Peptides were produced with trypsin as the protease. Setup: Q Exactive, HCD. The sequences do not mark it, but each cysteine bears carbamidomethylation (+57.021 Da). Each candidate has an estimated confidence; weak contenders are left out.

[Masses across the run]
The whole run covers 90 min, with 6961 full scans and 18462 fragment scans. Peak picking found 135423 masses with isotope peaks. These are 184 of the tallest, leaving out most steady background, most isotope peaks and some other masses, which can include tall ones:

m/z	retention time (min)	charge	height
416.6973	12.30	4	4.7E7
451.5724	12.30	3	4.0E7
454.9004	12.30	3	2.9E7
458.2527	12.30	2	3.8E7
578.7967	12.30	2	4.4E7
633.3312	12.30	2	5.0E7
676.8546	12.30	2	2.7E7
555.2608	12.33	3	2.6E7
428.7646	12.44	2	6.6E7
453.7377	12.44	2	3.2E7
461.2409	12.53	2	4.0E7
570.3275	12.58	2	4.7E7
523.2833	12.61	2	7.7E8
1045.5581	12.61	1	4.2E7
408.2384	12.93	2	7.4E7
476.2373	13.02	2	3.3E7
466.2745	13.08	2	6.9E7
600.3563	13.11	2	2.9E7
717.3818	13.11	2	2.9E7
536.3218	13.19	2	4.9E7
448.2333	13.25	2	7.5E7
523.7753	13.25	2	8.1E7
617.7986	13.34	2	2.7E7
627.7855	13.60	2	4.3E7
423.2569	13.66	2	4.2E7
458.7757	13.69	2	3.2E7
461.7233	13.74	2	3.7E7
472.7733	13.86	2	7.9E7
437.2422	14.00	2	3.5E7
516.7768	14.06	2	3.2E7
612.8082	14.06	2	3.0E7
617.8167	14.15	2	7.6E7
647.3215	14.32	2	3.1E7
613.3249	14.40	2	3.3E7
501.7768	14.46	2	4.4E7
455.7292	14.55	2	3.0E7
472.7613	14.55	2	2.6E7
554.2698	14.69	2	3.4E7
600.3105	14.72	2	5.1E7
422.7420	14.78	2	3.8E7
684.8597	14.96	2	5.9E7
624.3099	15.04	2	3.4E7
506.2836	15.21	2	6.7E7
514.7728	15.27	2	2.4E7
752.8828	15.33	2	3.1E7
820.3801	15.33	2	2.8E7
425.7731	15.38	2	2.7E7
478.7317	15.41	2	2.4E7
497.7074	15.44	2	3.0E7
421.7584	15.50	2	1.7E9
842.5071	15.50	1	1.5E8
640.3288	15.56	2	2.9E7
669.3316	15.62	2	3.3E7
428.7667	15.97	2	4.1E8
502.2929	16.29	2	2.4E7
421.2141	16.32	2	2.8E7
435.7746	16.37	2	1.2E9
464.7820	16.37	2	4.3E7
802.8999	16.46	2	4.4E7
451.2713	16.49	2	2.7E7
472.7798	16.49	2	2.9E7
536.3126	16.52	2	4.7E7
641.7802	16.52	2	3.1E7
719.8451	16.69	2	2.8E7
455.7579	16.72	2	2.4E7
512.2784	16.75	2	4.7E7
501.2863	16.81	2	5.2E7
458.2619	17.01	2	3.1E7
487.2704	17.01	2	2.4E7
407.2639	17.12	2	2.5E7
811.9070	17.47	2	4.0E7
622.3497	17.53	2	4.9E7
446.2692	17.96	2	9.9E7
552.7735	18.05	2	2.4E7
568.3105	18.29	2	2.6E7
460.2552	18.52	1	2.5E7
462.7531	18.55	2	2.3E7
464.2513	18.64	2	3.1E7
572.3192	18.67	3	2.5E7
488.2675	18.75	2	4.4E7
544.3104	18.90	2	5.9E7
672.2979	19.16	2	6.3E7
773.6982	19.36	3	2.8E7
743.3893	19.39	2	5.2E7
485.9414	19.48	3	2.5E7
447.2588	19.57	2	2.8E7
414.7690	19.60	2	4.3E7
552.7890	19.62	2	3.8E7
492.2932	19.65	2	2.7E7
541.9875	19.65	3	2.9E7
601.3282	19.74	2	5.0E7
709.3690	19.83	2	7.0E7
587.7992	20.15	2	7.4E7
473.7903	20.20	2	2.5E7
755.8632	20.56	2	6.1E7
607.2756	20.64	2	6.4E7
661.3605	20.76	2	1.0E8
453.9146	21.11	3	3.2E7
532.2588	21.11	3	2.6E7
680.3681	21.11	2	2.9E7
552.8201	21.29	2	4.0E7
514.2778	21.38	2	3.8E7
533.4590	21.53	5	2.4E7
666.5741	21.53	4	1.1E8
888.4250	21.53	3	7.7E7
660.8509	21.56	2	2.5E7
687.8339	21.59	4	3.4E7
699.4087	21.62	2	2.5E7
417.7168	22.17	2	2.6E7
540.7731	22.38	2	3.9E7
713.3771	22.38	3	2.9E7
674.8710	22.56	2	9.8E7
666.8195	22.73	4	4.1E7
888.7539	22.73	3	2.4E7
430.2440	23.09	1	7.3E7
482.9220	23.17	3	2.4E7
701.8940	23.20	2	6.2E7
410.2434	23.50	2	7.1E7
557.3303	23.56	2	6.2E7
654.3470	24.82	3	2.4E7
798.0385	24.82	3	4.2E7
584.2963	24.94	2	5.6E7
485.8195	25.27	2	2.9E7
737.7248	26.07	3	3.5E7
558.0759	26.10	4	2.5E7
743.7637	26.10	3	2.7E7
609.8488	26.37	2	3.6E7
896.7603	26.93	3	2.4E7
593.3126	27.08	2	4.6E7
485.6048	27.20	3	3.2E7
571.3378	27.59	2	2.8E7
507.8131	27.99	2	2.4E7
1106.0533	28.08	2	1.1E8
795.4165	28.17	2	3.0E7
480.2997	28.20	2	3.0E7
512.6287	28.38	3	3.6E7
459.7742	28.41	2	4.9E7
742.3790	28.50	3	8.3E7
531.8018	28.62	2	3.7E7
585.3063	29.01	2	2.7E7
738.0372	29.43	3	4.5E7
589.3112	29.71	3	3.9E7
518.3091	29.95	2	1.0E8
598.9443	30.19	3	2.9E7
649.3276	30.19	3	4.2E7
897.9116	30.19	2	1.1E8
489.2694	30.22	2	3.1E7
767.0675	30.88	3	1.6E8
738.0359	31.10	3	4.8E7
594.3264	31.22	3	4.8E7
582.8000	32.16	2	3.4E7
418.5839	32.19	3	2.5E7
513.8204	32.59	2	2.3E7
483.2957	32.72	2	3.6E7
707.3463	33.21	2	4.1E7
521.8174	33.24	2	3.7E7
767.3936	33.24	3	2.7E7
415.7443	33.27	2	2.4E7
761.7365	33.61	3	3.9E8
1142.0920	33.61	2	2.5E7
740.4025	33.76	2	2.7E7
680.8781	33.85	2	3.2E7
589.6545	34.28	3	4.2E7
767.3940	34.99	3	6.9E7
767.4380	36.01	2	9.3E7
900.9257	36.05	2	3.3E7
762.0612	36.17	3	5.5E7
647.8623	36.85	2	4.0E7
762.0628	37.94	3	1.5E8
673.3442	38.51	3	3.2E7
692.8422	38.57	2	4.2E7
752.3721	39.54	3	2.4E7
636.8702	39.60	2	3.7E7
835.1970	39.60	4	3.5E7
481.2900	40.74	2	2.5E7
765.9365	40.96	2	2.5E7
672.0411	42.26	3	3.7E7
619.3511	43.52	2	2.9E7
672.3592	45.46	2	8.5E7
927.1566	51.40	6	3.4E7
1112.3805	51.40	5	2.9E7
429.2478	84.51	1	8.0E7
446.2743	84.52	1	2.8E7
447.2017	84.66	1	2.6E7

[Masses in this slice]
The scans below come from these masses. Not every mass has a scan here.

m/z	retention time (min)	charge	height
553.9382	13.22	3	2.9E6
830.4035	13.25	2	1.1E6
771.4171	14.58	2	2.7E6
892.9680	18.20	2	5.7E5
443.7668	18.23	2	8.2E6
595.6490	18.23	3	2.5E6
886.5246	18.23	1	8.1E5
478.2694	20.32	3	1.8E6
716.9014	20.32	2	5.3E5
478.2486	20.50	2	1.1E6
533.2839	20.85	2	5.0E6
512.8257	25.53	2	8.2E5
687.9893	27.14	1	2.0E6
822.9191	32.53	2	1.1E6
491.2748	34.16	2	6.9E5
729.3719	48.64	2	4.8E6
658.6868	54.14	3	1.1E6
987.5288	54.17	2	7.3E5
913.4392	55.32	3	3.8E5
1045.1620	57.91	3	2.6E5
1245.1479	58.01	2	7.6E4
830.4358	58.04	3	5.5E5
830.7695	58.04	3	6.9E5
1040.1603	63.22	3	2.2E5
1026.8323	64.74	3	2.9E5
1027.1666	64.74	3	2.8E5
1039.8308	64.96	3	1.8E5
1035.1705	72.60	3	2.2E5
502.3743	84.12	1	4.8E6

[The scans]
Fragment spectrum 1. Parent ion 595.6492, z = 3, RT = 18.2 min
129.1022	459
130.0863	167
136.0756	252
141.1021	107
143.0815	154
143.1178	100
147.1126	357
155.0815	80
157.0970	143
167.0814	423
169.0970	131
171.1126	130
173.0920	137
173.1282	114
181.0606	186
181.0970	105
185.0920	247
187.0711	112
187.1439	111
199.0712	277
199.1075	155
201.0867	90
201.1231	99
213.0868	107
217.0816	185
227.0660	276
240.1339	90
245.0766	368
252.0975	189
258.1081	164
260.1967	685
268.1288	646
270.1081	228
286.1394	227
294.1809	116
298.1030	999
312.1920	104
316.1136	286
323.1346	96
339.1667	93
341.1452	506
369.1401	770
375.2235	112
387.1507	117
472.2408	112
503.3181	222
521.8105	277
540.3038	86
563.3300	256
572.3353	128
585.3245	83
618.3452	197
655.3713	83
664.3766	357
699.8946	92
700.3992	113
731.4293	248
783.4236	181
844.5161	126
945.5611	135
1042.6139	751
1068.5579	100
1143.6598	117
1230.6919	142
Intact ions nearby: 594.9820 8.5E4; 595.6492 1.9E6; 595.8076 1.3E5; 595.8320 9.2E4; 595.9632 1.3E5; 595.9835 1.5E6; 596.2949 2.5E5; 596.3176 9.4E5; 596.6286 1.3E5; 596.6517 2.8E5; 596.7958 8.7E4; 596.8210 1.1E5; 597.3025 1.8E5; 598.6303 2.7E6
Peaks accounted for: 147.1126: y1, 260.1967: y2, 375.2235: y3, 503.3181: y4, 618.3452: y5, 731.4293: y6, 844.5161: y7, 945.5611: y8, 1042.6139: y9, 521.8105: y9++, 1143.6598: y10, 572.3353: y10++, 1230.6919: y11, 664.3766: y12++, 699.8946: y13++, 245.0766: b2, 316.1136: b3, 387.1507: b4, 129.1022: y1-H2O, 130.0863: y1-NH3, 563.3300: y10-H2O++, 655.3713: y12-H2O++, 227.0660: b2-H2O, 298.1030: b3-H2O, 369.1401: b4-H2O, 217.0816: a2, 141.1021: AP-CO internal, 143.0815: AA internal, 157.0970: PS-CO internal, 167.0814: PS-H2O internal, 169.0970: AP internal, 171.1126: TP-CO internal, 181.0970: TP-H2O internal, 185.0920: PS internal, 187.0711: DA internal, 199.1075: TP internal, 240.1339: AAP internal, 258.1081: DAA internal, 268.1288: PST-H2O internal, 286.1394: PST internal, 294.1809: PTI-H2O internal, 312.1920: PTI internal, 472.2408: IDKD internal, 540.3038: PTIID internal, 700.3992: y13++ isotope
ID: EDAAAPSTPTIIDKDLK [99%]

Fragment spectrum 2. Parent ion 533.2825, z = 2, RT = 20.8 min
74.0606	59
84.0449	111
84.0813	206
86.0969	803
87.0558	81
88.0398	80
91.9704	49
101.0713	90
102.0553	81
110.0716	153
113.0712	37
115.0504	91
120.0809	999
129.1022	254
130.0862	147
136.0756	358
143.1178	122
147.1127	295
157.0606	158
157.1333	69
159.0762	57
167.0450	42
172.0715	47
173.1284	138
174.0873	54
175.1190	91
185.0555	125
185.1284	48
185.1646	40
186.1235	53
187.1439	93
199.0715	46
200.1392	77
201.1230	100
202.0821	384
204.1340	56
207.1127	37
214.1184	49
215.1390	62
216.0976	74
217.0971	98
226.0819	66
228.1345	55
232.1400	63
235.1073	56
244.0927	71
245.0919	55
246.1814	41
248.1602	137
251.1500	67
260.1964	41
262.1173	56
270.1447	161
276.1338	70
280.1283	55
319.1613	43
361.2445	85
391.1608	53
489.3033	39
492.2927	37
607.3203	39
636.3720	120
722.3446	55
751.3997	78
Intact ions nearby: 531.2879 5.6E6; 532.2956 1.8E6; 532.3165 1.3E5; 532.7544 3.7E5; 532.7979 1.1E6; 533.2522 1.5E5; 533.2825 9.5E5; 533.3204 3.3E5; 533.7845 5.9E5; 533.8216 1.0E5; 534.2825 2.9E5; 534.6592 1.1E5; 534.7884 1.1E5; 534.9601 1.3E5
Peaks accounted for: 147.1127: y1, 248.1602: y2, 361.2445: y3, 489.3033: y4, 636.3720: y5, 751.3997: y6, 202.0821: b2, 129.1022: y1-H2O, 130.0862: y1-NH3, 185.0555: b2-NH3, 174.0873: a2, 187.1439: LT-CO internal, 200.1392: NL-CO internal, 215.1390: LT internal, 228.1345: NL internal, 276.1338: FQ internal, 391.1608: DFQ internal, 74.0606: immonium T, 84.0449: immonium Q-NH3, 84.0813: immonium K-NH3, 86.0969: immonium L/I, 87.0558: immonium N, 88.0398: immonium D, 101.0713: immonium Q, 120.0809: immonium F
ID: SNLDFQLTK [99%]

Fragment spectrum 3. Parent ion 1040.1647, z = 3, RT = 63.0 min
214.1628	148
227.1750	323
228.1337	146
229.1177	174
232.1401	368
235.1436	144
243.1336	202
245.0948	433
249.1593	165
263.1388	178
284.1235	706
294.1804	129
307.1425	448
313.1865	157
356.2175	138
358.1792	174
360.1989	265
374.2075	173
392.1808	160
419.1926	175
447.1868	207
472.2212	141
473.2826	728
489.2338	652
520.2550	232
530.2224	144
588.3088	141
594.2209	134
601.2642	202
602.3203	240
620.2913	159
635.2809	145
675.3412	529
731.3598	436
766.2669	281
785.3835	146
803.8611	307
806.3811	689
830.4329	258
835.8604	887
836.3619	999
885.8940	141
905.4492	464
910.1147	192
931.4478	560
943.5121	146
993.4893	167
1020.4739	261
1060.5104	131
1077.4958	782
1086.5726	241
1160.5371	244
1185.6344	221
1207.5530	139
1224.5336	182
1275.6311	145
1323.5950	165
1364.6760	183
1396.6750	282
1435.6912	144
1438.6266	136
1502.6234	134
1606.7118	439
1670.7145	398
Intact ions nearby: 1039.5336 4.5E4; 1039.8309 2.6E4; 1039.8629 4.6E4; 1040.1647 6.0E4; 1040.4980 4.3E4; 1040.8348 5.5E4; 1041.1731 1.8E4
Peaks accounted for: 232.1401: y2, 360.1989: y3, 473.2826: y4, 588.3088: y5, 675.3412: y6, 806.3811: y7, 905.4492: y8, 1020.4739: y9, 1077.4958: y10, 1224.5336: y11, 1502.6234: y13, 1670.7145: y15, 835.8604: y15++, 227.1750: b2, 356.2175: b3, 1086.5726: b9, 1185.6344: b10, 1160.5371: y11-CH4SO, 1323.5950: y12-CH4SO, 1438.6266: y13-CH4SO, 1606.7118: y15-CH4SO, 803.8611: y15-CH4SO++, 284.1235: PAD internal, 374.2075: PIY internal, 392.1808: IYD internal, 447.1868: PADY internal, 489.2338: PIYD internal, 594.2209: PADYM[Oxidation] internal, 602.3203: PIYDL internal, 731.3598: PIYDLE internal, 836.3619: y15++ isotope
ID: ILEPIYDLEVYVPADYM[Oxidation]GDVMSDLQGR selected as M+1 [99%]

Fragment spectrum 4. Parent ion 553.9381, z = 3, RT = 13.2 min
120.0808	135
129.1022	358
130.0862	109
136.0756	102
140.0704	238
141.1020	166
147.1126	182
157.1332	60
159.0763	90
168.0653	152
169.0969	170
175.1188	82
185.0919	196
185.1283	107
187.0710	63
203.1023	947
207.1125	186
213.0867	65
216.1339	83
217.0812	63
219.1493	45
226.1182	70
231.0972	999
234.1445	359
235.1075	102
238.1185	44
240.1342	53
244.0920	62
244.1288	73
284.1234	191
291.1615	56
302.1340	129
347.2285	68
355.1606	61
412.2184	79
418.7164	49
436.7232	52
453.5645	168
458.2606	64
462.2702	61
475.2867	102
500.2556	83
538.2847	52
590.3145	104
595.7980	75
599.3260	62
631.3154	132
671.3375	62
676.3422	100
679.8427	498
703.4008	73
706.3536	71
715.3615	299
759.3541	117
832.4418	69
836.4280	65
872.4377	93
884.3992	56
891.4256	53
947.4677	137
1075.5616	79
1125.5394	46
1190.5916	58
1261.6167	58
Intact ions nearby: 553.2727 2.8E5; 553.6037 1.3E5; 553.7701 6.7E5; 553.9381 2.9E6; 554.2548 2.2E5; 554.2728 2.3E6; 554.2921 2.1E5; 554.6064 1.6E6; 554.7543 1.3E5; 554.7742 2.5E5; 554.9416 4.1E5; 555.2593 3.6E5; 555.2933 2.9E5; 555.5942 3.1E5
Peaks accounted for: 147.1126: y1, 234.1445: y2, 347.2285: y3, 475.2867: y4, 590.3145: y5, 703.4008: y6, 832.4418: y7, 947.4677: y8, 1075.5616: y9, 538.2847: y9++, 1190.5916: y10, 595.7980: y10++, 1261.6167: y11, 631.3154: y11++, 679.8427: y12++, 453.5645: y12+++, 715.3615: y13++, 231.0972: b2, 302.1340: b3, 129.1022: y1-H2O, 130.0862: y1-NH3, 216.1339: y2-H2O, 458.2606: y4-NH3, 706.3536: y13-H2O++, 213.0867: b2-H2O, 284.1234: b3-H2O, 203.1023: a2, 141.1020: AP-CO internal, 159.0763: AD-CO internal, 169.0969: AP internal, 187.0710: AD internal, 240.1342: APA internal, 244.0920: DQ internal, 244.1288: DK internal, 355.1606: APAD internal, 412.2184: PADK internal
ID: TEAPADKDELDQISK [90%]

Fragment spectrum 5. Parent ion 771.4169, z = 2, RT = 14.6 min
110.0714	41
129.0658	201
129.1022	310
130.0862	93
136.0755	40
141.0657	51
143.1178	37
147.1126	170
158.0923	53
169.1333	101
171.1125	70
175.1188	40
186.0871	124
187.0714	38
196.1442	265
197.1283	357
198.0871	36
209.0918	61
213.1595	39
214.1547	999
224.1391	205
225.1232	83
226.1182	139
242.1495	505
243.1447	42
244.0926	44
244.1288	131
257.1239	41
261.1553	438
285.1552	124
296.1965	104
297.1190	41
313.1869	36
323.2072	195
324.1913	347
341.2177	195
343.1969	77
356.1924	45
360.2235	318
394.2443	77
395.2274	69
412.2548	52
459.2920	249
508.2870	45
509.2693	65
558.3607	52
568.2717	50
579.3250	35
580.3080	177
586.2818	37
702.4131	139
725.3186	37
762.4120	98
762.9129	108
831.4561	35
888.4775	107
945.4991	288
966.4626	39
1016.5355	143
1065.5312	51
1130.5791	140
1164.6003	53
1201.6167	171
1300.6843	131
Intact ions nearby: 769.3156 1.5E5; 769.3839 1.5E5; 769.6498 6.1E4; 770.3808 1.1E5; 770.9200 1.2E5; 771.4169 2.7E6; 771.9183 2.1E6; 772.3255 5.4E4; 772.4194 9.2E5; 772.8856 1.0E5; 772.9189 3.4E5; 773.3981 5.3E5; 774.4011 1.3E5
Peaks accounted for: 147.1126: y1, 261.1553: y2, 360.2235: y3, 459.2920: y4, 558.3607: y5, 702.4131: y7, 831.4561: y8, 888.4775: y9, 945.4991: y10, 1016.5355: y11, 1130.5791: y12, 1201.6167: y13, 1300.6843: y14, 242.1495: b2, 341.2177: b3, 412.2548: b4, 129.1022: y1-H2O, 130.0862: y1-NH3, 243.1447: y2-H2O, 244.1288: y2-NH3, 343.1969: y3-NH3, 224.1391: b2-H2O, 225.1232: b2-NH3, 323.2072: b3-H2O, 324.1913: b3-NH3, 394.2443: b4-H2O, 395.2274: b4-NH3, 508.2870: b5-H2O, 509.2693: b5-NH3, 579.3250: b6-H2O, 580.3080: b6-NH3, 966.4626: b11-H2O, 1065.5312: b12-H2O, 1164.6003: b13-H2O, 214.1547: a2, 762.4120: prec-H2O++, 129.0658: AG internal, 143.1178: VA-CO internal, 158.0923: AN-CO internal, 171.1125: VA internal, 186.0871: AN internal, 187.0714: GE internal, 213.1595: IV internal, 244.0926: GGE internal, 257.1239: ANA internal, 285.1552: VAN internal, 313.1869: VVN internal, 356.1924: VANA internal, 762.9129: prec-H2O++ isotope
ID: QIVANAGGEGSVVVNK [99%]

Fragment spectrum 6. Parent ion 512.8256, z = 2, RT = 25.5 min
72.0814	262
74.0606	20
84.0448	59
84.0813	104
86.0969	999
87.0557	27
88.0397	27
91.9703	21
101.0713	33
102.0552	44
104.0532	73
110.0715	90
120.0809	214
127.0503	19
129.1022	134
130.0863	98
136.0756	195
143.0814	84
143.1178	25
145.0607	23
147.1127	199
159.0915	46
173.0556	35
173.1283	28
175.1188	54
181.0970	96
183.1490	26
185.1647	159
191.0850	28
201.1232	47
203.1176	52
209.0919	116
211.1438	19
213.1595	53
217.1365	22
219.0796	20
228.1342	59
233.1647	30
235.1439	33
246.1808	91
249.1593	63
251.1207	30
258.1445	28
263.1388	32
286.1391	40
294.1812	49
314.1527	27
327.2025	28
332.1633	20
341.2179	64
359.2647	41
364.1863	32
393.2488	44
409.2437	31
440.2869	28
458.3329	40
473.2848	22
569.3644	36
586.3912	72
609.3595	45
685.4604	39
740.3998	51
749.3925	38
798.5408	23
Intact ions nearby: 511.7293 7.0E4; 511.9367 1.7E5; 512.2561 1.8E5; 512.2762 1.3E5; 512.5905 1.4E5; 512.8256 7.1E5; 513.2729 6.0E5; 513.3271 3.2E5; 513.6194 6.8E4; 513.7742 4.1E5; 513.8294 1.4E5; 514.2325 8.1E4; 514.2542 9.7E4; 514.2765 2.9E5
Peaks accounted for: 147.1127: y1, 246.1808: y2, 359.2647: y3, 458.3329: y4, 586.3912: y5, 685.4604: y6, 798.5408: y7, 129.1022: y1-H2O, 130.0863: y1-NH3, 569.3644: y5-NH3, 209.0919: b2-H2O, 102.0552: a1, 183.1490: PL-CO internal, 185.1647: LV-CO internal, 211.1438: PL internal, 213.1595: LV internal, 228.1342: VQ internal, 327.2025: VQV internal, 341.2179: LVQ internal, 440.2869: LVQV internal, 72.0814: immonium V, 84.0448: immonium E-H2O, 84.0813: immonium K-NH3, 86.0969: immonium L/I, 101.0713: immonium Q
ID: EPLVQVLVK [98%]

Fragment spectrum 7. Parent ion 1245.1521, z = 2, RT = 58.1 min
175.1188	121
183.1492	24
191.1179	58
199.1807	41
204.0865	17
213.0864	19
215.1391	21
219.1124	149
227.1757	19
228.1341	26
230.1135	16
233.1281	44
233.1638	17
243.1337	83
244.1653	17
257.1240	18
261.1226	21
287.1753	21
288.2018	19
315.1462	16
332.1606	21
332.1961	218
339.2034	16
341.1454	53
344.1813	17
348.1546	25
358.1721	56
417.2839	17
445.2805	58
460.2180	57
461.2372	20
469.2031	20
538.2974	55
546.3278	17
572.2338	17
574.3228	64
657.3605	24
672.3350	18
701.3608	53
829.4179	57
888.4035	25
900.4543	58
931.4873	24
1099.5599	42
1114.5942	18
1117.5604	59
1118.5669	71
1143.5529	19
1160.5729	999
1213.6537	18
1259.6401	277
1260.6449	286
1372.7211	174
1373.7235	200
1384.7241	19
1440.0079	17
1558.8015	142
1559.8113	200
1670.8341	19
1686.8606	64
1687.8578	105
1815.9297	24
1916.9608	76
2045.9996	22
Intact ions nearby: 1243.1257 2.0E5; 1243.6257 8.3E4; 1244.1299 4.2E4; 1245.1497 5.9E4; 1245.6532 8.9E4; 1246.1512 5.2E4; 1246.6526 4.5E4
Peaks accounted for: 175.1188: y1, 288.2018: y2, 538.2974: y4, 701.3608: y5, 829.4179: y6, 900.4543: y7, 1160.5729: y9, 1259.6401: y10, 1372.7211: y11, 1558.8015: y12, 1686.8606: y13, 219.1124: b2, 332.1961: b3, 445.2805: b4, 574.3228: b5, 931.4873: b8, 1117.5604: b9, 1143.5529: y9-NH3, 657.3605: b6-H2O, 1099.5599: b9-H2O, 191.1179: a2, 417.2839: a4, 546.3278: a5, 199.1807: IL-CO internal, 215.1391: LE-CO internal, 227.1757: IL internal, 230.1135: TQ internal, 233.1281: PY-CO internal, 243.1337: LE internal, 257.1240: QQ internal, 261.1226: PY internal, 315.1462: QW internal, 332.1606: PYA internal, 344.1813: LET internal, 358.1721: TQQ internal, 460.2180: PYAQ internal, 1118.5669: b9 isotope, 1260.6449: y10 isotope, 1373.7235: y11 isotope, 1559.8113: y12 isotope, 1687.8578: y13 isotope
ID: AFILETQQWLVPYAQYSYLR [99%]

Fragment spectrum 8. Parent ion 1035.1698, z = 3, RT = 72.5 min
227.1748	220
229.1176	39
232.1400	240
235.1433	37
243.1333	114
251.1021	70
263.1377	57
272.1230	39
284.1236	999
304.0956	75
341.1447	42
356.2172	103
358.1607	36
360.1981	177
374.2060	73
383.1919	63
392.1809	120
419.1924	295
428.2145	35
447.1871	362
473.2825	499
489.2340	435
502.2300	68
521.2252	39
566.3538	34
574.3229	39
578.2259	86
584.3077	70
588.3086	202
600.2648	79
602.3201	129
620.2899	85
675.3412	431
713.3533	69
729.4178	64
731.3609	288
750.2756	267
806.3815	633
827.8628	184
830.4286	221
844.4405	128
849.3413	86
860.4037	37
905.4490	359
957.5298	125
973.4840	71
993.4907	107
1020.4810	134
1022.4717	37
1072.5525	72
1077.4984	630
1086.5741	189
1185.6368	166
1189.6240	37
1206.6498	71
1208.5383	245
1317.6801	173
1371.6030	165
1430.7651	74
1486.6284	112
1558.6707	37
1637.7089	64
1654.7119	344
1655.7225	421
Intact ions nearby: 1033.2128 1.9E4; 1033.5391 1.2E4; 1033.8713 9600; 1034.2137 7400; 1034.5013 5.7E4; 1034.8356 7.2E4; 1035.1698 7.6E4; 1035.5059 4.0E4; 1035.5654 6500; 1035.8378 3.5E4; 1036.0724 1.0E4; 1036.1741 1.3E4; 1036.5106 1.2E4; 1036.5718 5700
Peaks accounted for: 232.1400: y2, 360.1981: y3, 473.2825: y4, 588.3086: y5, 675.3412: y6, 806.3815: y7, 905.4490: y8, 1020.4810: y9, 1077.4984: y10, 1208.5383: y11, 1371.6030: y12, 1486.6284: y13, 1654.7119: y15, 827.8628: y15++, 227.1748: b2, 356.2172: b3, 566.3538: b5, 729.4178: b6, 844.4405: b7, 957.5298: b8, 1086.5741: b9, 1185.6368: b10, 502.2300: y9-NH3++, 229.1176: DL internal, 235.1433: VY-CO internal, 243.1333: LE internal, 263.1377: VY internal, 272.1230: GDV internal, 284.1236: PAD internal, 304.0956: MGD internal, 358.1607: DLE internal, 374.2060: PIY internal, 383.1919: VPAD internal, 392.1809: IYD internal, 447.1871: PADY internal, 489.2340: PIYD internal, 521.2252: YDLE internal, 578.2259: PADYM internal, 602.3201: PIYDL internal, 731.3609: PIYDLE internal, 1655.7225: y15 isotope
ID: ILEPIYDLEVYVPADYMGDVMSDLQGR selected as M+2 [98%]

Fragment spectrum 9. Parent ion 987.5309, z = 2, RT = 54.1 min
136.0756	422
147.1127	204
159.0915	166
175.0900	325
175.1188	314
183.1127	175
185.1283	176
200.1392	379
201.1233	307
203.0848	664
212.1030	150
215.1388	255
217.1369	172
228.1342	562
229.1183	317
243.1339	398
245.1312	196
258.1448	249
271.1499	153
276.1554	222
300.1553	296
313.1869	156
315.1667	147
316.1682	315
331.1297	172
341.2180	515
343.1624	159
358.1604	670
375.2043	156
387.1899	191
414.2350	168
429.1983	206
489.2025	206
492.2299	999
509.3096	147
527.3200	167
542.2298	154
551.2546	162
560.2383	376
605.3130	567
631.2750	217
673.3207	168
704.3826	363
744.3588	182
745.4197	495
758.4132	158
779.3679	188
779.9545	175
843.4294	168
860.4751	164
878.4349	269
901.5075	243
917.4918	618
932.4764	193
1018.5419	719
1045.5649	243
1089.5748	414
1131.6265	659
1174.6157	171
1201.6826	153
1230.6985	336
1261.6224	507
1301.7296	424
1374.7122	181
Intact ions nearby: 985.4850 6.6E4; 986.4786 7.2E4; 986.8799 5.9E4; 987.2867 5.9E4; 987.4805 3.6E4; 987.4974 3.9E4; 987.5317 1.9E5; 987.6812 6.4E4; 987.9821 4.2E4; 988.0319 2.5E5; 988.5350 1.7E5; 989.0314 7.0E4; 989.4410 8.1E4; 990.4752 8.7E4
Peaks accounted for: 147.1127: y1, 276.1554: y2, 492.2299: y4, 605.3130: y5, 704.3826: y6, 860.4751: y8, 917.4918: y9, 1018.5419: y10, 1131.6265: y11, 1230.6985: y12, 1301.7296: y13, 203.0848: b2, 316.1682: b3, 560.2383: b5, 673.3207: b6, 744.3588: b7, 843.4294: b8, 258.1448: y2-H2O, 387.1899: y3-H2O, 542.2298: b5-H2O, 175.0900: a2, 183.1127: IS-H2O internal, 185.1283: IA internal, 201.1233: IS internal, 215.1388: LT internal, 217.1369: ML-CO internal, 229.1183: DI internal, 243.1339: LE internal, 245.1312: ML internal, 300.1553: DIA internal, 313.1869: GGVV internal, 315.1667: TGGV internal, 358.1604: LED internal, 429.1983: EDIA internal, 489.2025: MLED internal
ID: AMLEDIAVLTGGVVISEEK [99%]

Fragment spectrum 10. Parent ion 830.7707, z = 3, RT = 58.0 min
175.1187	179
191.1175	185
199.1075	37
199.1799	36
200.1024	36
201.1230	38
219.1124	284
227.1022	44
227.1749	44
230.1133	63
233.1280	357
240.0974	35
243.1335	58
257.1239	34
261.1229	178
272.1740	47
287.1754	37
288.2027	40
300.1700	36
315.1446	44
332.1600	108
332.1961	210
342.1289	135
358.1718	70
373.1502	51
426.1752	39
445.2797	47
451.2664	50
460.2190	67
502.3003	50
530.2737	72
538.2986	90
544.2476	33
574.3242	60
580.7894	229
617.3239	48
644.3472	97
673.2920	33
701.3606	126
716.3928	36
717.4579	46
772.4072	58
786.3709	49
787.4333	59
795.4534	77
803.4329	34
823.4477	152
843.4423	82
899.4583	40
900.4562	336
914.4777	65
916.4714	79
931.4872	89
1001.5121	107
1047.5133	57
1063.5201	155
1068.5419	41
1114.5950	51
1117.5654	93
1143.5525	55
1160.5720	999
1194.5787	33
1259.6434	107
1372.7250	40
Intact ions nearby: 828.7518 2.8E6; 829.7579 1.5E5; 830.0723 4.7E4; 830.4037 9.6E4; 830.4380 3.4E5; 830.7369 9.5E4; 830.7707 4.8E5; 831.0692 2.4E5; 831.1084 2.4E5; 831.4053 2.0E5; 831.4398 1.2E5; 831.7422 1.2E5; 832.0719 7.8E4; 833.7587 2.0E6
Peaks accounted for: 175.1187: y1, 288.2027: y2, 451.2664: y3, 538.2986: y4, 701.3606: y5, 900.4562: y7, 1063.5201: y8, 1160.5720: y9, 580.7894: y9++, 1259.6434: y10, 1372.7250: y11, 219.1124: b2, 332.1961: b3, 445.2797: b4, 574.3242: b5, 803.4329: b7, 931.4872: b8, 1117.5654: b9, 1143.5525: y9-NH3, 899.4583: y14-NH3++, 191.1175: a2, 199.1799: IL-CO internal, 200.1024: AQ internal, 227.1749: IL internal, 230.1133: TQ internal, 233.1280: PY-CO internal, 243.1335: LE internal, 257.1239: QQ internal, 261.1229: PY internal, 272.1740: WL-CO internal, 300.1700: WL internal, 315.1446: QW internal, 332.1600: PYA internal, 358.1718: TQQ internal, 460.2190: PYAQ internal, 544.2476: TQQW internal
ID: AFILETQQWLVPYAQYSYLR selected as M+1 [99%]

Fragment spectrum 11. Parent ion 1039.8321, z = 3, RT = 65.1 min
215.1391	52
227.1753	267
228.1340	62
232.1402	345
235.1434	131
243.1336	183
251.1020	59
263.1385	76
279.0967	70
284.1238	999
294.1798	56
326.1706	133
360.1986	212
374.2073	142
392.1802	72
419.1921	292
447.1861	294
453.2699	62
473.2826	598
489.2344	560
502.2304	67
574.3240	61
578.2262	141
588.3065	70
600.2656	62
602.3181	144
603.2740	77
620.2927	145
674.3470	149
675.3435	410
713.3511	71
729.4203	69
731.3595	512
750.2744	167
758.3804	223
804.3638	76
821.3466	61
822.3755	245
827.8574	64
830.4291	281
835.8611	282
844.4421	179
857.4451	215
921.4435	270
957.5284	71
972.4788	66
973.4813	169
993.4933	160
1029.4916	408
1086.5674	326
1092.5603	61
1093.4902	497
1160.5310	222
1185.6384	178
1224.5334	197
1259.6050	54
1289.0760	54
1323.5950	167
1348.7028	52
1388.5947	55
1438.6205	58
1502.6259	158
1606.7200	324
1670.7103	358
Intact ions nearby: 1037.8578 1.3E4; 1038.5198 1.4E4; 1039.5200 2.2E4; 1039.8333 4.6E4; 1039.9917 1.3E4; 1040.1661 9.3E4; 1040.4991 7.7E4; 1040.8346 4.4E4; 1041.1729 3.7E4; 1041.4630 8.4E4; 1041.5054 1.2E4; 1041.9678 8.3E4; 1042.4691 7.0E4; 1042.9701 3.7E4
Peaks accounted for: 232.1402: y2, 360.1986: y3, 473.2826: y4, 588.3065: y5, 675.3435: y6, 822.3755: y7, 921.4435: y8, 1093.4902: y10, 1224.5334: y11, 1502.6259: y13, 1670.7103: y15, 835.8611: y15++, 227.1753: b2, 453.2699: b4, 729.4203: b6, 844.4421: b7, 957.5284: b8, 1086.5674: b9, 1185.6384: b10, 1348.7028: b11, 758.3804: y7-CH4SO, 804.3638: y7-H2O, 857.4451: y8-CH4SO, 972.4788: y9-CH4SO, 1029.4916: y10-CH4SO, 1160.5310: y11-CH4SO, 1323.5950: y12-CH4SO, 1438.6205: y13-CH4SO, 1606.7200: y15-CH4SO, 284.1238: PAD internal, 374.2073: PIY internal, 392.1802: IYD internal, 447.1861: PADY internal, 489.2344: PIYD internal, 578.2262: PADYM internal, 602.3181: PIYDL internal, 731.3595: PIYDLE internal
ID: ILEPIYDLEVYVPADYMGDVM[Oxidation]SDLQGR [99%]

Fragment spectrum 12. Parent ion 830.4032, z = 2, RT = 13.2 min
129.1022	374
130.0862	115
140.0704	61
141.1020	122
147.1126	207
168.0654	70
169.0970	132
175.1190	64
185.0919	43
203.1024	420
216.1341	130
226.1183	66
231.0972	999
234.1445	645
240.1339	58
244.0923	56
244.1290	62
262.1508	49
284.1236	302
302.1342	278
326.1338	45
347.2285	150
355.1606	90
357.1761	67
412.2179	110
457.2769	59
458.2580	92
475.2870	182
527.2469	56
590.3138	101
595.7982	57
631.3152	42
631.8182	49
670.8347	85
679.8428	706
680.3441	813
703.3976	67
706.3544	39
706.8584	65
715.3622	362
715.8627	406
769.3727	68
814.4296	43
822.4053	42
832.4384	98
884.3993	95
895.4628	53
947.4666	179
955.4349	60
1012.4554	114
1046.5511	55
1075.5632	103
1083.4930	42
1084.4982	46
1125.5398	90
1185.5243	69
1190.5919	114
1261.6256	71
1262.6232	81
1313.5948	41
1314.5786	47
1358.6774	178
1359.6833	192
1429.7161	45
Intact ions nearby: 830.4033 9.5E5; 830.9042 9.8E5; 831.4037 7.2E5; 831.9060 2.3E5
The same neutral mass as scan 4, at another charge and at about the same time. Shared peaks include that scan's y8, y9, y10, y10++, y11, y11++, y12++ and y13++.
Peaks accounted for: 147.1126: y1, 234.1445: y2, 347.2285: y3, 475.2870: y4, 590.3138: y5, 703.3976: y6, 832.4384: y7, 947.4666: y8, 1075.5632: y9, 1190.5919: y10, 595.7982: y10++, 1261.6256: y11, 631.3152: y11++, 1358.6774: y12, 679.8428: y12++, 1429.7161: y13, 715.3622: y13++, 231.0972: b2, 302.1342: b3, 357.1761: b7++, 1185.5243: b11, 1313.5948: b12, 129.1022: y1-H2O, 130.0862: y1-NH3, 216.1341: y2-H2O, 457.2769: y4-H2O, 458.2580: y4-NH3, 814.4296: y7-H2O, 670.8347: y12-H2O++, 706.3544: y13-H2O++, 284.1236: b3-H2O, 203.1024: a2, 141.1020: AP-CO internal, 169.0970: AP internal, 240.1339: APA internal, 244.0923: DQ internal, 244.1290: DK internal, 355.1606: APAD internal, 412.2179: PADK internal, 527.2469: PADKD internal, 631.8182: y11++ isotope, 680.3441: y12++ isotope, 706.8584: y13-H2O++ isotope, 715.8627: y13++ isotope, 1262.6232: y11 isotope, 1359.6833: y12 isotope
ID: TEAPADKDELDQISK [90%]

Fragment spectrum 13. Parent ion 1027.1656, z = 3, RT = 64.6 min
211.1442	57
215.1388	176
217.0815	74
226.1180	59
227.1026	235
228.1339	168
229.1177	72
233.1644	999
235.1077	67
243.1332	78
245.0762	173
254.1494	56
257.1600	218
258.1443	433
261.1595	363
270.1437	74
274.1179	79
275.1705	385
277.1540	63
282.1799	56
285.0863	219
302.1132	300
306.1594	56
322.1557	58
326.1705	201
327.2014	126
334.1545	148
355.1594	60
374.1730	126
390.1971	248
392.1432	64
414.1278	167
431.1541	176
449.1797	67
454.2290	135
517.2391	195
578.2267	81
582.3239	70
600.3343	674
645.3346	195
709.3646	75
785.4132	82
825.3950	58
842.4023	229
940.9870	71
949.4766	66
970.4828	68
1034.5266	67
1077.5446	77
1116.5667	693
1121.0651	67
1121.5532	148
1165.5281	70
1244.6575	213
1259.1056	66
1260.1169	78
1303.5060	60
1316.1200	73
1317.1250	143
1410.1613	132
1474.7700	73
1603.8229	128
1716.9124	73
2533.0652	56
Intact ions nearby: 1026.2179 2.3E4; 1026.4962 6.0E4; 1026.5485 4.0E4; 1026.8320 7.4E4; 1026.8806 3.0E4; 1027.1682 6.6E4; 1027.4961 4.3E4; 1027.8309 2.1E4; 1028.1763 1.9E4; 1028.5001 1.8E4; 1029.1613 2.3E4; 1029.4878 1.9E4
Peaks accounted for: 275.1705: y2, 390.1971: y3, 600.3343: y5, 785.4132: y7, 1116.5667: y10, 1244.6575: y11, 1474.7700: y13, 1603.8229: y14, 1716.9124: y15, 1316.1200: y22++, 261.1595: b2, 257.1600: y2-H2O, 258.1443: y2-NH3, 582.3239: y5-H2O, 233.1644: a2, 211.1442: PI internal, 215.1388: LE-CO internal, 217.0815: DE-CO internal, 226.1180: QP internal, 229.1177: ID internal, 235.1077: FS internal, 243.1332: LE internal, 245.0762: DE internal, 274.1179: SW internal, 277.1540: YL internal, 302.1132: WD internal, 306.1594: FW-CO internal, 326.1705: PID internal, 334.1545: FW internal, 374.1730: LEM internal, 392.1432: DEF internal, 431.1541: WDE internal, 449.1797: FWD internal, 454.2290: QPID internal, 517.2391: PAYGQ internal, 578.2267: FWDE internal
ID: LFWDEFSSWYLEMVKPAYGQPIDQK selected as M+2 [90%]

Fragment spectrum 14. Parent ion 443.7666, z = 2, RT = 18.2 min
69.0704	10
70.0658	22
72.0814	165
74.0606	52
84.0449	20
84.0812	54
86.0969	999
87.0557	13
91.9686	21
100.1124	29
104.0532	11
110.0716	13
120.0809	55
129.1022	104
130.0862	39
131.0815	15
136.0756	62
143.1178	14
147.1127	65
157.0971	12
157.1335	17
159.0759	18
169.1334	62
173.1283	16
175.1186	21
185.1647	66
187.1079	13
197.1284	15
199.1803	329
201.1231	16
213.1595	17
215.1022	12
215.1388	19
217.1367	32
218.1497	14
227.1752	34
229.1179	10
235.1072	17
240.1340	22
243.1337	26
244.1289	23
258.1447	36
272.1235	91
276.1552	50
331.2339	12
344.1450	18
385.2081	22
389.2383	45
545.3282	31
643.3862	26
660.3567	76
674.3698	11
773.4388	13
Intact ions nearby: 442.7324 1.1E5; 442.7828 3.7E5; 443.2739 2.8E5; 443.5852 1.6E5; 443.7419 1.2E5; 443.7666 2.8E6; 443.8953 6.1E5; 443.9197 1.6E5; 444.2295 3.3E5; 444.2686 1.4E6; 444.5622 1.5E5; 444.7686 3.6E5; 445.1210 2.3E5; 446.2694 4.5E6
Peaks accounted for: 147.1127: y1, 276.1552: y2, 389.2383: y3, 545.3282: y5, 660.3567: y6, 773.4388: y7, 227.1752: b2, 129.1022: y1-H2O, 130.0862: y1-NH3, 258.1447: y2-H2O, 199.1803: a2, 157.0971: GV internal, 185.1647: VL-CO internal, 201.1231: ID-CO internal, 213.1595: VL internal, 215.1388: LE-CO internal, 229.1179: ID internal, 243.1337: LE internal, 272.1235: DGV internal, 385.2081: IDGV internal, 72.0814: immonium V, 84.0449: immonium E-H2O, 84.0812: immonium K-NH3, 86.0969: immonium L/I
ID: LIDGVLEK [98%]

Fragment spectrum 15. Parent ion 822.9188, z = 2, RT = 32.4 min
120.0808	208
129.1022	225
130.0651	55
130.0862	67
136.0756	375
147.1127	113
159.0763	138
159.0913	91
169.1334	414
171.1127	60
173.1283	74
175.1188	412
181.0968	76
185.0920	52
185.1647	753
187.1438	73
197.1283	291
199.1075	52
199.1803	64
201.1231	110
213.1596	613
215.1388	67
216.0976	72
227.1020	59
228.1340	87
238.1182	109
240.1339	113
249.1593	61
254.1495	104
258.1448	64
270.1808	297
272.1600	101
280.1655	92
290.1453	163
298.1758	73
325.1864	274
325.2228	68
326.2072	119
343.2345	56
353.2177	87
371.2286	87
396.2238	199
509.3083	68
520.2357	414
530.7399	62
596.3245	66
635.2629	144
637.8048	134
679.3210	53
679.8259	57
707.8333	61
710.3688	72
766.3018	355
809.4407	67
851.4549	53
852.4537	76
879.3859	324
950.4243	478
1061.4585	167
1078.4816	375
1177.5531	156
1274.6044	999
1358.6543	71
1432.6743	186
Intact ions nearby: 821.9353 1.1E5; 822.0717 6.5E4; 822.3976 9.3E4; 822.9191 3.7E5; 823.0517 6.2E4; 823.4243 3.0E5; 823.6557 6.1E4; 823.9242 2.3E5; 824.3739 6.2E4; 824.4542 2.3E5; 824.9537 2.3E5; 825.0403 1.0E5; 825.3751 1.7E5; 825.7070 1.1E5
Peaks accounted for: 175.1188: y1, 290.1453: y2, 520.2357: y4, 635.2629: y5, 766.3018: y6, 879.3859: y7, 950.4243: y8, 1078.4816: y9, 1177.5531: y10, 1274.6044: y11, 637.8048: y11++, 1432.6743: y13, 213.1596: b2, 270.1808: b3, 371.2286: b4, 1061.4585: y9-NH3, 530.7399: y9-H2O++, 679.3210: y12-H2O++, 707.8333: y13-H2O++, 353.2177: b4-H2O, 185.1647: a2, 343.2345: a4, 159.0763: GT internal, 169.1334: PV-CO internal, 171.1127: LG internal, 181.0968: TP-H2O internal, 197.1283: PV internal, 199.1075: TP internal, 228.1340: VQ internal, 254.1495: LGT-H2O internal, 272.1600: LGT internal, 280.1655: TPV-H2O internal, 298.1758: TPV internal, 325.1864: PVQ internal, 396.2238: PVQA internal, 509.3083: PVQAI internal, 679.8259: y12-H2O++ isotope
ID: VLGTPVQAIMDTEDR [99%]

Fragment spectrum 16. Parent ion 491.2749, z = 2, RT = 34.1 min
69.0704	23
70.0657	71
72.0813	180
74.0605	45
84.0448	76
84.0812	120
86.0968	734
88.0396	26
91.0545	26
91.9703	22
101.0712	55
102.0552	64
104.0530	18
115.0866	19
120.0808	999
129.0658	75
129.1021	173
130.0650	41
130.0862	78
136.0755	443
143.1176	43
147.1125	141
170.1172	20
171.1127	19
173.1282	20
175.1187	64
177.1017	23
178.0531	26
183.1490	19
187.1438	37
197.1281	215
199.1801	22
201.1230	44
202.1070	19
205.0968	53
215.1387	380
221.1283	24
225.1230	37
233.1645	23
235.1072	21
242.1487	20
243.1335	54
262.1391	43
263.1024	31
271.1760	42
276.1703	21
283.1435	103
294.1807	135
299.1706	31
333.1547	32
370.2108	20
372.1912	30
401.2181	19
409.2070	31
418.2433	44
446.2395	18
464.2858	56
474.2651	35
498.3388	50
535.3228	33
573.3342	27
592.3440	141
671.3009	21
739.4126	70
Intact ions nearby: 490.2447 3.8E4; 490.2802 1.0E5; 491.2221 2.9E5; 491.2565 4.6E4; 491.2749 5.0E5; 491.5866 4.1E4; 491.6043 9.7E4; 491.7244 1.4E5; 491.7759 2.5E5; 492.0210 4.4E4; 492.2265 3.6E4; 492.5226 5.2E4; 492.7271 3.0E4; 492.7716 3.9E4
Peaks accounted for: 147.1125: y1, 294.1807: y2, 464.2858: y4, 535.3228: y5, 592.3440: y6, 739.4126: y7, 370.2108: y7++, 243.1335: b2, 129.1021: y1-H2O, 130.0862: y1-NH3, 276.1703: y2-H2O, 418.2433: y8-NH3++, 225.1230: b2-H2O, 372.1912: b3-H2O, 102.0552: a1, 215.1387: a2, 101.0712: GA-CO internal, 129.0658: GA internal, 143.1176: GL-CO internal, 171.1127: GL internal, 177.1017: FG-CO internal, 205.0968: FG internal, 242.1487: AGL internal, 299.1706: GAGL internal, 333.1547: FGAG internal, 84.0448: immonium E-H2O, 84.0812: immonium K-NH3, 86.0968: immonium L/I, 120.0808: immonium F
ID: EIFGAGLFK [99%]

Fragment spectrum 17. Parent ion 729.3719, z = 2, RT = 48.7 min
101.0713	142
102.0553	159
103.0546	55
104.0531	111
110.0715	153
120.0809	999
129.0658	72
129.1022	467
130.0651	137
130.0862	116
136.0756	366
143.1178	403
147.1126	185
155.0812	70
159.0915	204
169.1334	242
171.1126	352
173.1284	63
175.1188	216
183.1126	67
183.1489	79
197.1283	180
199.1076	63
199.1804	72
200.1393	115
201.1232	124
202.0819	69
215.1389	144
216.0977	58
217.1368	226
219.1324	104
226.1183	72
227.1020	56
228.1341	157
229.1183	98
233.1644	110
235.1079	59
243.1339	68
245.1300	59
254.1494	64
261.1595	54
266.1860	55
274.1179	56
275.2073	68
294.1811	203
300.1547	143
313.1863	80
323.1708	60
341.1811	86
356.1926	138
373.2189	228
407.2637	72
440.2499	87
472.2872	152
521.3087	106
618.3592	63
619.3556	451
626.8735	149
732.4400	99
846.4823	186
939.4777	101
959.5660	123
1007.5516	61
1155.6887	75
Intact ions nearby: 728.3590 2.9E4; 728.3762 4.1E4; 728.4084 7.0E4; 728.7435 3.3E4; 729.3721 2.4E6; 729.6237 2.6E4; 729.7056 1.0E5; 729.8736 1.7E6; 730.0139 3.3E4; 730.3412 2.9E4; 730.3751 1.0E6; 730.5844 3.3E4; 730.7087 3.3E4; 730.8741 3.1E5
Peaks accounted for: no ion series assigned
ID: not identified

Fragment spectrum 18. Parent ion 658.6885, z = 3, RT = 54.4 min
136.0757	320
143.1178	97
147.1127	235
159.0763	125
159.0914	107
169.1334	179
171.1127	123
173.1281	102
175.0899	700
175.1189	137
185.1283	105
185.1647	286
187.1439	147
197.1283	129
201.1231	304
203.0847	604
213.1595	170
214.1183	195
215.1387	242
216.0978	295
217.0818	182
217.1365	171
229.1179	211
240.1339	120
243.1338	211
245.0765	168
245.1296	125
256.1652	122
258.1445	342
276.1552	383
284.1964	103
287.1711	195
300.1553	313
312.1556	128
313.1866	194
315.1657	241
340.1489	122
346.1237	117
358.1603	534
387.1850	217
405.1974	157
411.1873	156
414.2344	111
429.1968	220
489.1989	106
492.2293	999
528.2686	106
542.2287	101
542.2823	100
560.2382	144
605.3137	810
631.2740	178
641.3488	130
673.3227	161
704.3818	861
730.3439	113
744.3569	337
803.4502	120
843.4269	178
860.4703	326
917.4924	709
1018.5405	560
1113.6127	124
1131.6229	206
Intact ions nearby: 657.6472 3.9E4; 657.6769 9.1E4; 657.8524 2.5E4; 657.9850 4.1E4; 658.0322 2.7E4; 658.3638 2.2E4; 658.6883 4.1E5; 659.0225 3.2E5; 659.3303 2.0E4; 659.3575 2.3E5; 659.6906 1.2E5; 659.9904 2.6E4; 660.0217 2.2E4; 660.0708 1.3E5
Same neutral mass as scan 9, at another charge and at about the same time. The peaks in common include scan 9's y2, y4, y5, y6, y8, y9, y10 and y11.
Peaks accounted for: 147.1127: y1, 276.1552: y2, 405.1974: y3, 492.2293: y4, 605.3137: y5, 704.3818: y6, 803.4502: y7, 860.4703: y8, 917.4924: y9, 1018.5405: y10, 1131.6229: y11, 203.0847: b2, 560.2382: b5, 673.3227: b6, 744.3569: b7, 843.4269: b8, 258.1445: y2-H2O, 387.1850: y3-H2O, 1113.6127: y11-H2O, 542.2287: b5-H2O, 175.0899: a2, 143.1178: AV-CO internal, 159.0763: TG internal, 171.1127: AV internal, 173.1281: IS-CO internal, 185.1283: IA internal, 185.1647: VL-CO internal, 187.1439: LT-CO internal, 197.1283: LT-H2O internal, 201.1231: IS internal, 213.1595: VL internal, 214.1183: GGV internal, 215.1387: LT internal, 216.0978: TGG internal, 217.0818: SE internal, 217.1365: ML-CO internal, 229.1179: DI internal, 243.1338: LE internal, 245.0765: ED internal, 245.1296: ML internal, 256.1652: GVV internal, 284.1964: IAV internal, 300.1553: DIA internal, 313.1866: GGVV internal, 315.1657: TGGV internal, 340.1489: LED-H2O internal, 346.1237: SEE internal, 358.1603: LED internal, 429.1968: EDIA internal, 489.1989: MLED internal
ID: AMLEDIAVLTGGVVISEEK [99%]

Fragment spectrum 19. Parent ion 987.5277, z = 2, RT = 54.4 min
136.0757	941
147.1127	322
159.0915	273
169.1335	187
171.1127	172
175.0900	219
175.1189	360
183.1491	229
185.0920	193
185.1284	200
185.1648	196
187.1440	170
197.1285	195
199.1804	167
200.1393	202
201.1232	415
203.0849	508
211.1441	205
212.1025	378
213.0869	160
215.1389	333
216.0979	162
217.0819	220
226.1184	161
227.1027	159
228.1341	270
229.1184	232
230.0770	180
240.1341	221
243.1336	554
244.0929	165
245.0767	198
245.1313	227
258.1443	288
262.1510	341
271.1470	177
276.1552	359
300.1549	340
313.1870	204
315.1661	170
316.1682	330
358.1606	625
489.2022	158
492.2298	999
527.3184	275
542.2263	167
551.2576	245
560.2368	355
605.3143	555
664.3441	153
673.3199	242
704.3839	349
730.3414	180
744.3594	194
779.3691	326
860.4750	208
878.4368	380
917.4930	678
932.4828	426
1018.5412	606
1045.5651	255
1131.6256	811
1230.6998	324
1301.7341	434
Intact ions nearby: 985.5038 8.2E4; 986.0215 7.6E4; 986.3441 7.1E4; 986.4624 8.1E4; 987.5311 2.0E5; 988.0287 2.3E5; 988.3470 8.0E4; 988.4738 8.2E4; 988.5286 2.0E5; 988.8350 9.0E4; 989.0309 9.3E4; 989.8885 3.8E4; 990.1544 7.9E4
The same neutral mass as scan 18, in a different charge state and at about the same time. The peaks in common include that scan's y2, y4, y5, y6, y8, y9, y10 and y11.
Peaks accounted for: 147.1127: y1, 276.1552: y2, 492.2298: y4, 605.3143: y5, 704.3839: y6, 860.4750: y8, 917.4930: y9, 1018.5412: y10, 1131.6256: y11, 1230.6998: y12, 1301.7341: y13, 203.0849: b2, 316.1682: b3, 560.2368: b5, 673.3199: b6, 744.3594: b7, 258.1443: y2-H2O, 542.2263: b5-H2O, 175.0900: a2, 216.0979: TGG internal, 300.1549: DIA internal, 313.1870: GGVV internal, 315.1661: TGGV internal, 358.1606: LED internal, 489.2022: MLED internal
ID: AMLEDIAVLTGGVVISEEK [99%]

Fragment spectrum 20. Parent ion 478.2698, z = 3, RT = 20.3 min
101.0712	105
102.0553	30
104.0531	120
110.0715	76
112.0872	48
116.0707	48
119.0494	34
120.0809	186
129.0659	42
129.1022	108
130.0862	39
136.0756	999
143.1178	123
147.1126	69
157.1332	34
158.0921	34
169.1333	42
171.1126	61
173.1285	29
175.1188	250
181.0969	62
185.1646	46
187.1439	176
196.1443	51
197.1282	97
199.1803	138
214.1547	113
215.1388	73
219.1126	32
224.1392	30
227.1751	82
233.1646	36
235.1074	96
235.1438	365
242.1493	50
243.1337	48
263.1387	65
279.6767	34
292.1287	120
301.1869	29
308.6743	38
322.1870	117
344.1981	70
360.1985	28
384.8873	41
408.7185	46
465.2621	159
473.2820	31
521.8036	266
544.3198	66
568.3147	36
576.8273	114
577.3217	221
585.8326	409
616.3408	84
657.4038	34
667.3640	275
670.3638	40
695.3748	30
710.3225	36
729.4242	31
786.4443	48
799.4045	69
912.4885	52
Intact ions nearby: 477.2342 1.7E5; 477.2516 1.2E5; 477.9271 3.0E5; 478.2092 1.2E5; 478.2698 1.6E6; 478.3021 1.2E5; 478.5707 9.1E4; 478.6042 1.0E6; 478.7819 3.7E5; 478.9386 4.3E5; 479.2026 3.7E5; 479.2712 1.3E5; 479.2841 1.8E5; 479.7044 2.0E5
Peaks accounted for: 175.1188: y1, 279.6767: y4++, 344.1981: y5++, 408.7185: y6++, 465.2621: y7++, 521.8036: y8++, 585.8326: y9++, 667.3640: y10++, 263.1387: b2, 158.0921: y1-NH3, 670.3638: y5-NH3, 799.4045: y6-NH3, 912.4885: y7-NH3, 576.8273: y9-H2O++, 577.3217: y9-NH3++, 235.1438: a2, 199.1803: II-CO internal, 214.1547: QI-CO internal, 215.1388: IE-CO internal, 227.1751: II internal, 242.1493: QI internal, 243.1337: IE internal, 292.1287: YQ internal, 101.0712: immonium Q, 102.0553: immonium E, 112.0872: immonium R-NH3, 136.0756: immonium Y
ID: VYQIIEEINRR [99%]

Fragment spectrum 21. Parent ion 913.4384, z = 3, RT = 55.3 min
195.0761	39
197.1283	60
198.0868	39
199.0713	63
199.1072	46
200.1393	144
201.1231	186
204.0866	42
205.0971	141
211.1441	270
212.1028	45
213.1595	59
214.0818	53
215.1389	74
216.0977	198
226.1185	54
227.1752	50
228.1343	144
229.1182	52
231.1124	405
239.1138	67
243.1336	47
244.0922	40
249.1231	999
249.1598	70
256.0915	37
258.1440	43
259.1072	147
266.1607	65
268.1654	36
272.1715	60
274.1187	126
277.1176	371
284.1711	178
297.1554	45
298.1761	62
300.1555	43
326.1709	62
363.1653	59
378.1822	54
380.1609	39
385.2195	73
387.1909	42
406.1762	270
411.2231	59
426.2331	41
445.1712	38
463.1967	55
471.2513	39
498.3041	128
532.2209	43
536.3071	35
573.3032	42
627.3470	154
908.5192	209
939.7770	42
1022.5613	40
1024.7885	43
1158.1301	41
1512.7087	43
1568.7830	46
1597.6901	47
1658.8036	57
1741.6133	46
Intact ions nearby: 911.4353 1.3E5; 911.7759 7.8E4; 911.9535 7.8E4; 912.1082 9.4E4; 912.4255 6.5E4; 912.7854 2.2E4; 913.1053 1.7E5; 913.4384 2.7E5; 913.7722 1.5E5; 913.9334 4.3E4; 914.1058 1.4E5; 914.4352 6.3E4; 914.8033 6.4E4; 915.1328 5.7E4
Peaks accounted for: 284.1711: y2, 385.2195: y3, 498.3041: y4, 627.3470: y5, 908.5192: y8, 1022.5613: y9, 277.1176: b2, 266.1607: y2-H2O, 259.1072: b2-H2O, 406.1762: b3-H2O, 463.1967: b4-H2O, 249.1231: a2, 197.1283: LT-H2O internal, 198.0868: SQ-H2O internal, 201.1231: LS internal, 205.0971: FG internal, 211.1441: PL internal, 212.1028: NP internal, 215.1389: LT internal, 216.0977: SQ internal, 239.1138: TH internal, 243.1336: EL internal, 244.0922: DQ internal, 298.1761: SPL internal, 363.1653: SQF internal, 411.2231: PLAE internal, 426.2331: PLSQ internal, 573.3032: PLSQF internal
ID: EFFGSSPLSQFMDQNNPLAELTHK selected as M+1 [75%]; or EFFGSSPLSQFMDQN[Deamidated]NPLAELTHK [10%]
Either deamidation, or the instrument picked a heavier isotope.

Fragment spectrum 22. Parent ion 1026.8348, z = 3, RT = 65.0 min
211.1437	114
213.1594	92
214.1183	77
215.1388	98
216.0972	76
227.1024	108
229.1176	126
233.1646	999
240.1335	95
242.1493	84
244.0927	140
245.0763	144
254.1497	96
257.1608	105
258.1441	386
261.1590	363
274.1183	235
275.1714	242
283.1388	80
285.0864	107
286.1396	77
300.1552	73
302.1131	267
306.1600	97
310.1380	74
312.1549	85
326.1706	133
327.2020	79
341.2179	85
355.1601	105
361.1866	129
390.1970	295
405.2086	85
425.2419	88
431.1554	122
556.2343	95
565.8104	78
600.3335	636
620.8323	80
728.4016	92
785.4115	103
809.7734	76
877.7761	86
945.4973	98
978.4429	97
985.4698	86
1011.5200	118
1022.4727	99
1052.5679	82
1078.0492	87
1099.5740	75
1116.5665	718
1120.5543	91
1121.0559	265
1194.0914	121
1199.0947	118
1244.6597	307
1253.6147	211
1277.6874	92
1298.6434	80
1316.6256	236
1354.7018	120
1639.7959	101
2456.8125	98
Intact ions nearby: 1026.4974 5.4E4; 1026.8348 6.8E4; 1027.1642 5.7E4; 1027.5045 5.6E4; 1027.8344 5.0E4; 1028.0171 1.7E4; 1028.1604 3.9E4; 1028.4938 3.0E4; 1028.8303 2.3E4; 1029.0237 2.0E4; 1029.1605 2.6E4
Peaks accounted for: 275.1714: y2, 390.1970: y3, 600.3335: y5, 785.4115: y7, 1116.5665: y10, 1244.6597: y11, 1120.5543: y19++, 1194.0914: y20++, 261.1590: b2, 257.1608: y2-H2O, 258.1441: y2-NH3, 233.1646: a2, 211.1437: PI internal, 216.0972: DQ-CO internal, 229.1176: ID internal, 244.0927: DQ internal, 245.0763: DE internal, 274.1183: SW internal, 283.1388: GQP internal, 302.1131: WD internal, 326.1706: PID internal, 431.1554: WDE internal, 1121.0559: y19++ isotope
ID: LFWDEFSSWYLEMVKPAYGQPIDQK selected as M+1 [90%]

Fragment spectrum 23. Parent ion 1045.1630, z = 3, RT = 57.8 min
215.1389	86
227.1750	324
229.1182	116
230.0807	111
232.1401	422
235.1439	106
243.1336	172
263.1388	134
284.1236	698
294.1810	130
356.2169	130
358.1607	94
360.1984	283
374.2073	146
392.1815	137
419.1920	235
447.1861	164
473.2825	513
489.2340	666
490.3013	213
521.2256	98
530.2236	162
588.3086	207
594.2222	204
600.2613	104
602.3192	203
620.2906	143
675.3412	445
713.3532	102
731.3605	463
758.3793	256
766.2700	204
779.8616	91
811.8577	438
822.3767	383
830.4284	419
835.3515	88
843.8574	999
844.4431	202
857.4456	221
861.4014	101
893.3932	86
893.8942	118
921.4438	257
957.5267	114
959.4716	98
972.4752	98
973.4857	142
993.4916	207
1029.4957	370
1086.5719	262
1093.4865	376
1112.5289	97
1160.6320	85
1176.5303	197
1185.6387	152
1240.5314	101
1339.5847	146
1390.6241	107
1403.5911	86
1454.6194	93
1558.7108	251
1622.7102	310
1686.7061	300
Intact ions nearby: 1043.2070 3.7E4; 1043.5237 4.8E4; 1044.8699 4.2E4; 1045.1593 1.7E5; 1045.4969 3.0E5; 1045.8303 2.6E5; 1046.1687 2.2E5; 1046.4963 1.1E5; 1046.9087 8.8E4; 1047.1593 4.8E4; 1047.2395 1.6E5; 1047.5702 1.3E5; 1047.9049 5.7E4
Relative to scan 11, the neutral mass is about 15.99 Da heavier. Shared peaks include that scan's y2, y3, y4, y5, y6, y7, y8 and y10. Shifted by that mass, divided by the ion's charge: that scan's y11 to 1240.5314, y15 to 1686.7061, y15++ to 843.8574.
Peaks accounted for: 232.1401: y2, 360.1984: y3, 473.2825: y4, 588.3086: y5, 675.3412: y6, 822.3767: y7, 921.4438: y8, 1093.4865: y10, 1240.5314: y11, 1403.5911: y12, 1686.7061: y15, 843.8574: y15++, 893.3932: y16++, 227.1750: b2, 356.2169: b3, 844.4431: b7, 957.5267: b8, 1086.5719: b9, 1185.6387: b10, 758.3793: y7-CH4SO, 857.4456: y8-CH4SO, 972.4752: y9-CH4SO, 1029.4957: y10-CH4SO, 1176.5303: y11-CH4SO, 1339.5847: y12-CH4SO, 1454.6194: y13-CH4SO, 1622.7102: y15-CH4SO, 811.8577: y15-CH4SO++, 835.3515: y15-NH3++, 284.1236: PAD internal, 358.1607: DLE internal, 374.2073: PIY internal, 392.1815: IYD internal, 447.1861: PADY internal, 489.2340: PIYD internal, 521.2256: YDLE internal, 594.2222: PADYM[Oxidation] internal, 602.3192: PIYDL internal, 731.3605: PIYDLE internal, 893.8942: y16++ isotope
ID: ILEPIYDLEVYVPADYM[Oxidation]GDVM[Oxidation]SDLQGR [99%]

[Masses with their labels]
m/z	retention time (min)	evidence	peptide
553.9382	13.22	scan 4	TEAPADKDELDQISK
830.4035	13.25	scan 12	TEAPADKDELDQISK
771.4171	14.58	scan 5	QIVANAGGEGSVVVNK
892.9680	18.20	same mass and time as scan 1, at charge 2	EDAAAPSTPTIIDKDLK
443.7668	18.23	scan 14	LIDGVLEK
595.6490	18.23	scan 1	EDAAAPSTPTIIDKDLK
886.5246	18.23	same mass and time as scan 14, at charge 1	LIDGVLEK
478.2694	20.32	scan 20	VYQIIEEINRR
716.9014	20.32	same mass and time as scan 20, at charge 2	VYQIIEEINRR
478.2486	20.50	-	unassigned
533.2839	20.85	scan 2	SNLDFQLTK
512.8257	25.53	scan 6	EPLVQVLVK
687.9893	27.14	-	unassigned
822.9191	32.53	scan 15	VLGTPVQAIMDTEDR
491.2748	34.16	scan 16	EIFGAGLFK
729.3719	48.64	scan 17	unassigned
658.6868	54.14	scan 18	AMLEDIAVLTGGVVISEEK
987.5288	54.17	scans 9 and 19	AMLEDIAVLTGGVVISEEK
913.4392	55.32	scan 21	EFFGSSPLSQFMDQNNPLAELTHK selected as M+1 (uncertain)
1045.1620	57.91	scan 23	ILEPIYDLEVYVPADYM[Oxidation]GDVM[Oxidation]SDLQGR
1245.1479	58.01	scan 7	AFILETQQWLVPYAQYSYLR
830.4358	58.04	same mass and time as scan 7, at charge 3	AFILETQQWLVPYAQYSYLR
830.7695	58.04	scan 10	AFILETQQWLVPYAQYSYLR selected as M+1
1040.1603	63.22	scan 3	ILEPIYDLEVYVPADYM[Oxidation]GDVMSDLQGR selected as M+1
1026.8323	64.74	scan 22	LFWDEFSSWYLEMVKPAYGQPIDQK selected as M+1
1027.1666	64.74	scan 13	LFWDEFSSWYLEMVKPAYGQPIDQK selected as M+2
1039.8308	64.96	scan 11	ILEPIYDLEVYVPADYMGDVM[Oxidation]SDLQGR
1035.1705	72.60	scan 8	ILEPIYDLEVYVPADYMGDVMSDLQGR selected as M+2
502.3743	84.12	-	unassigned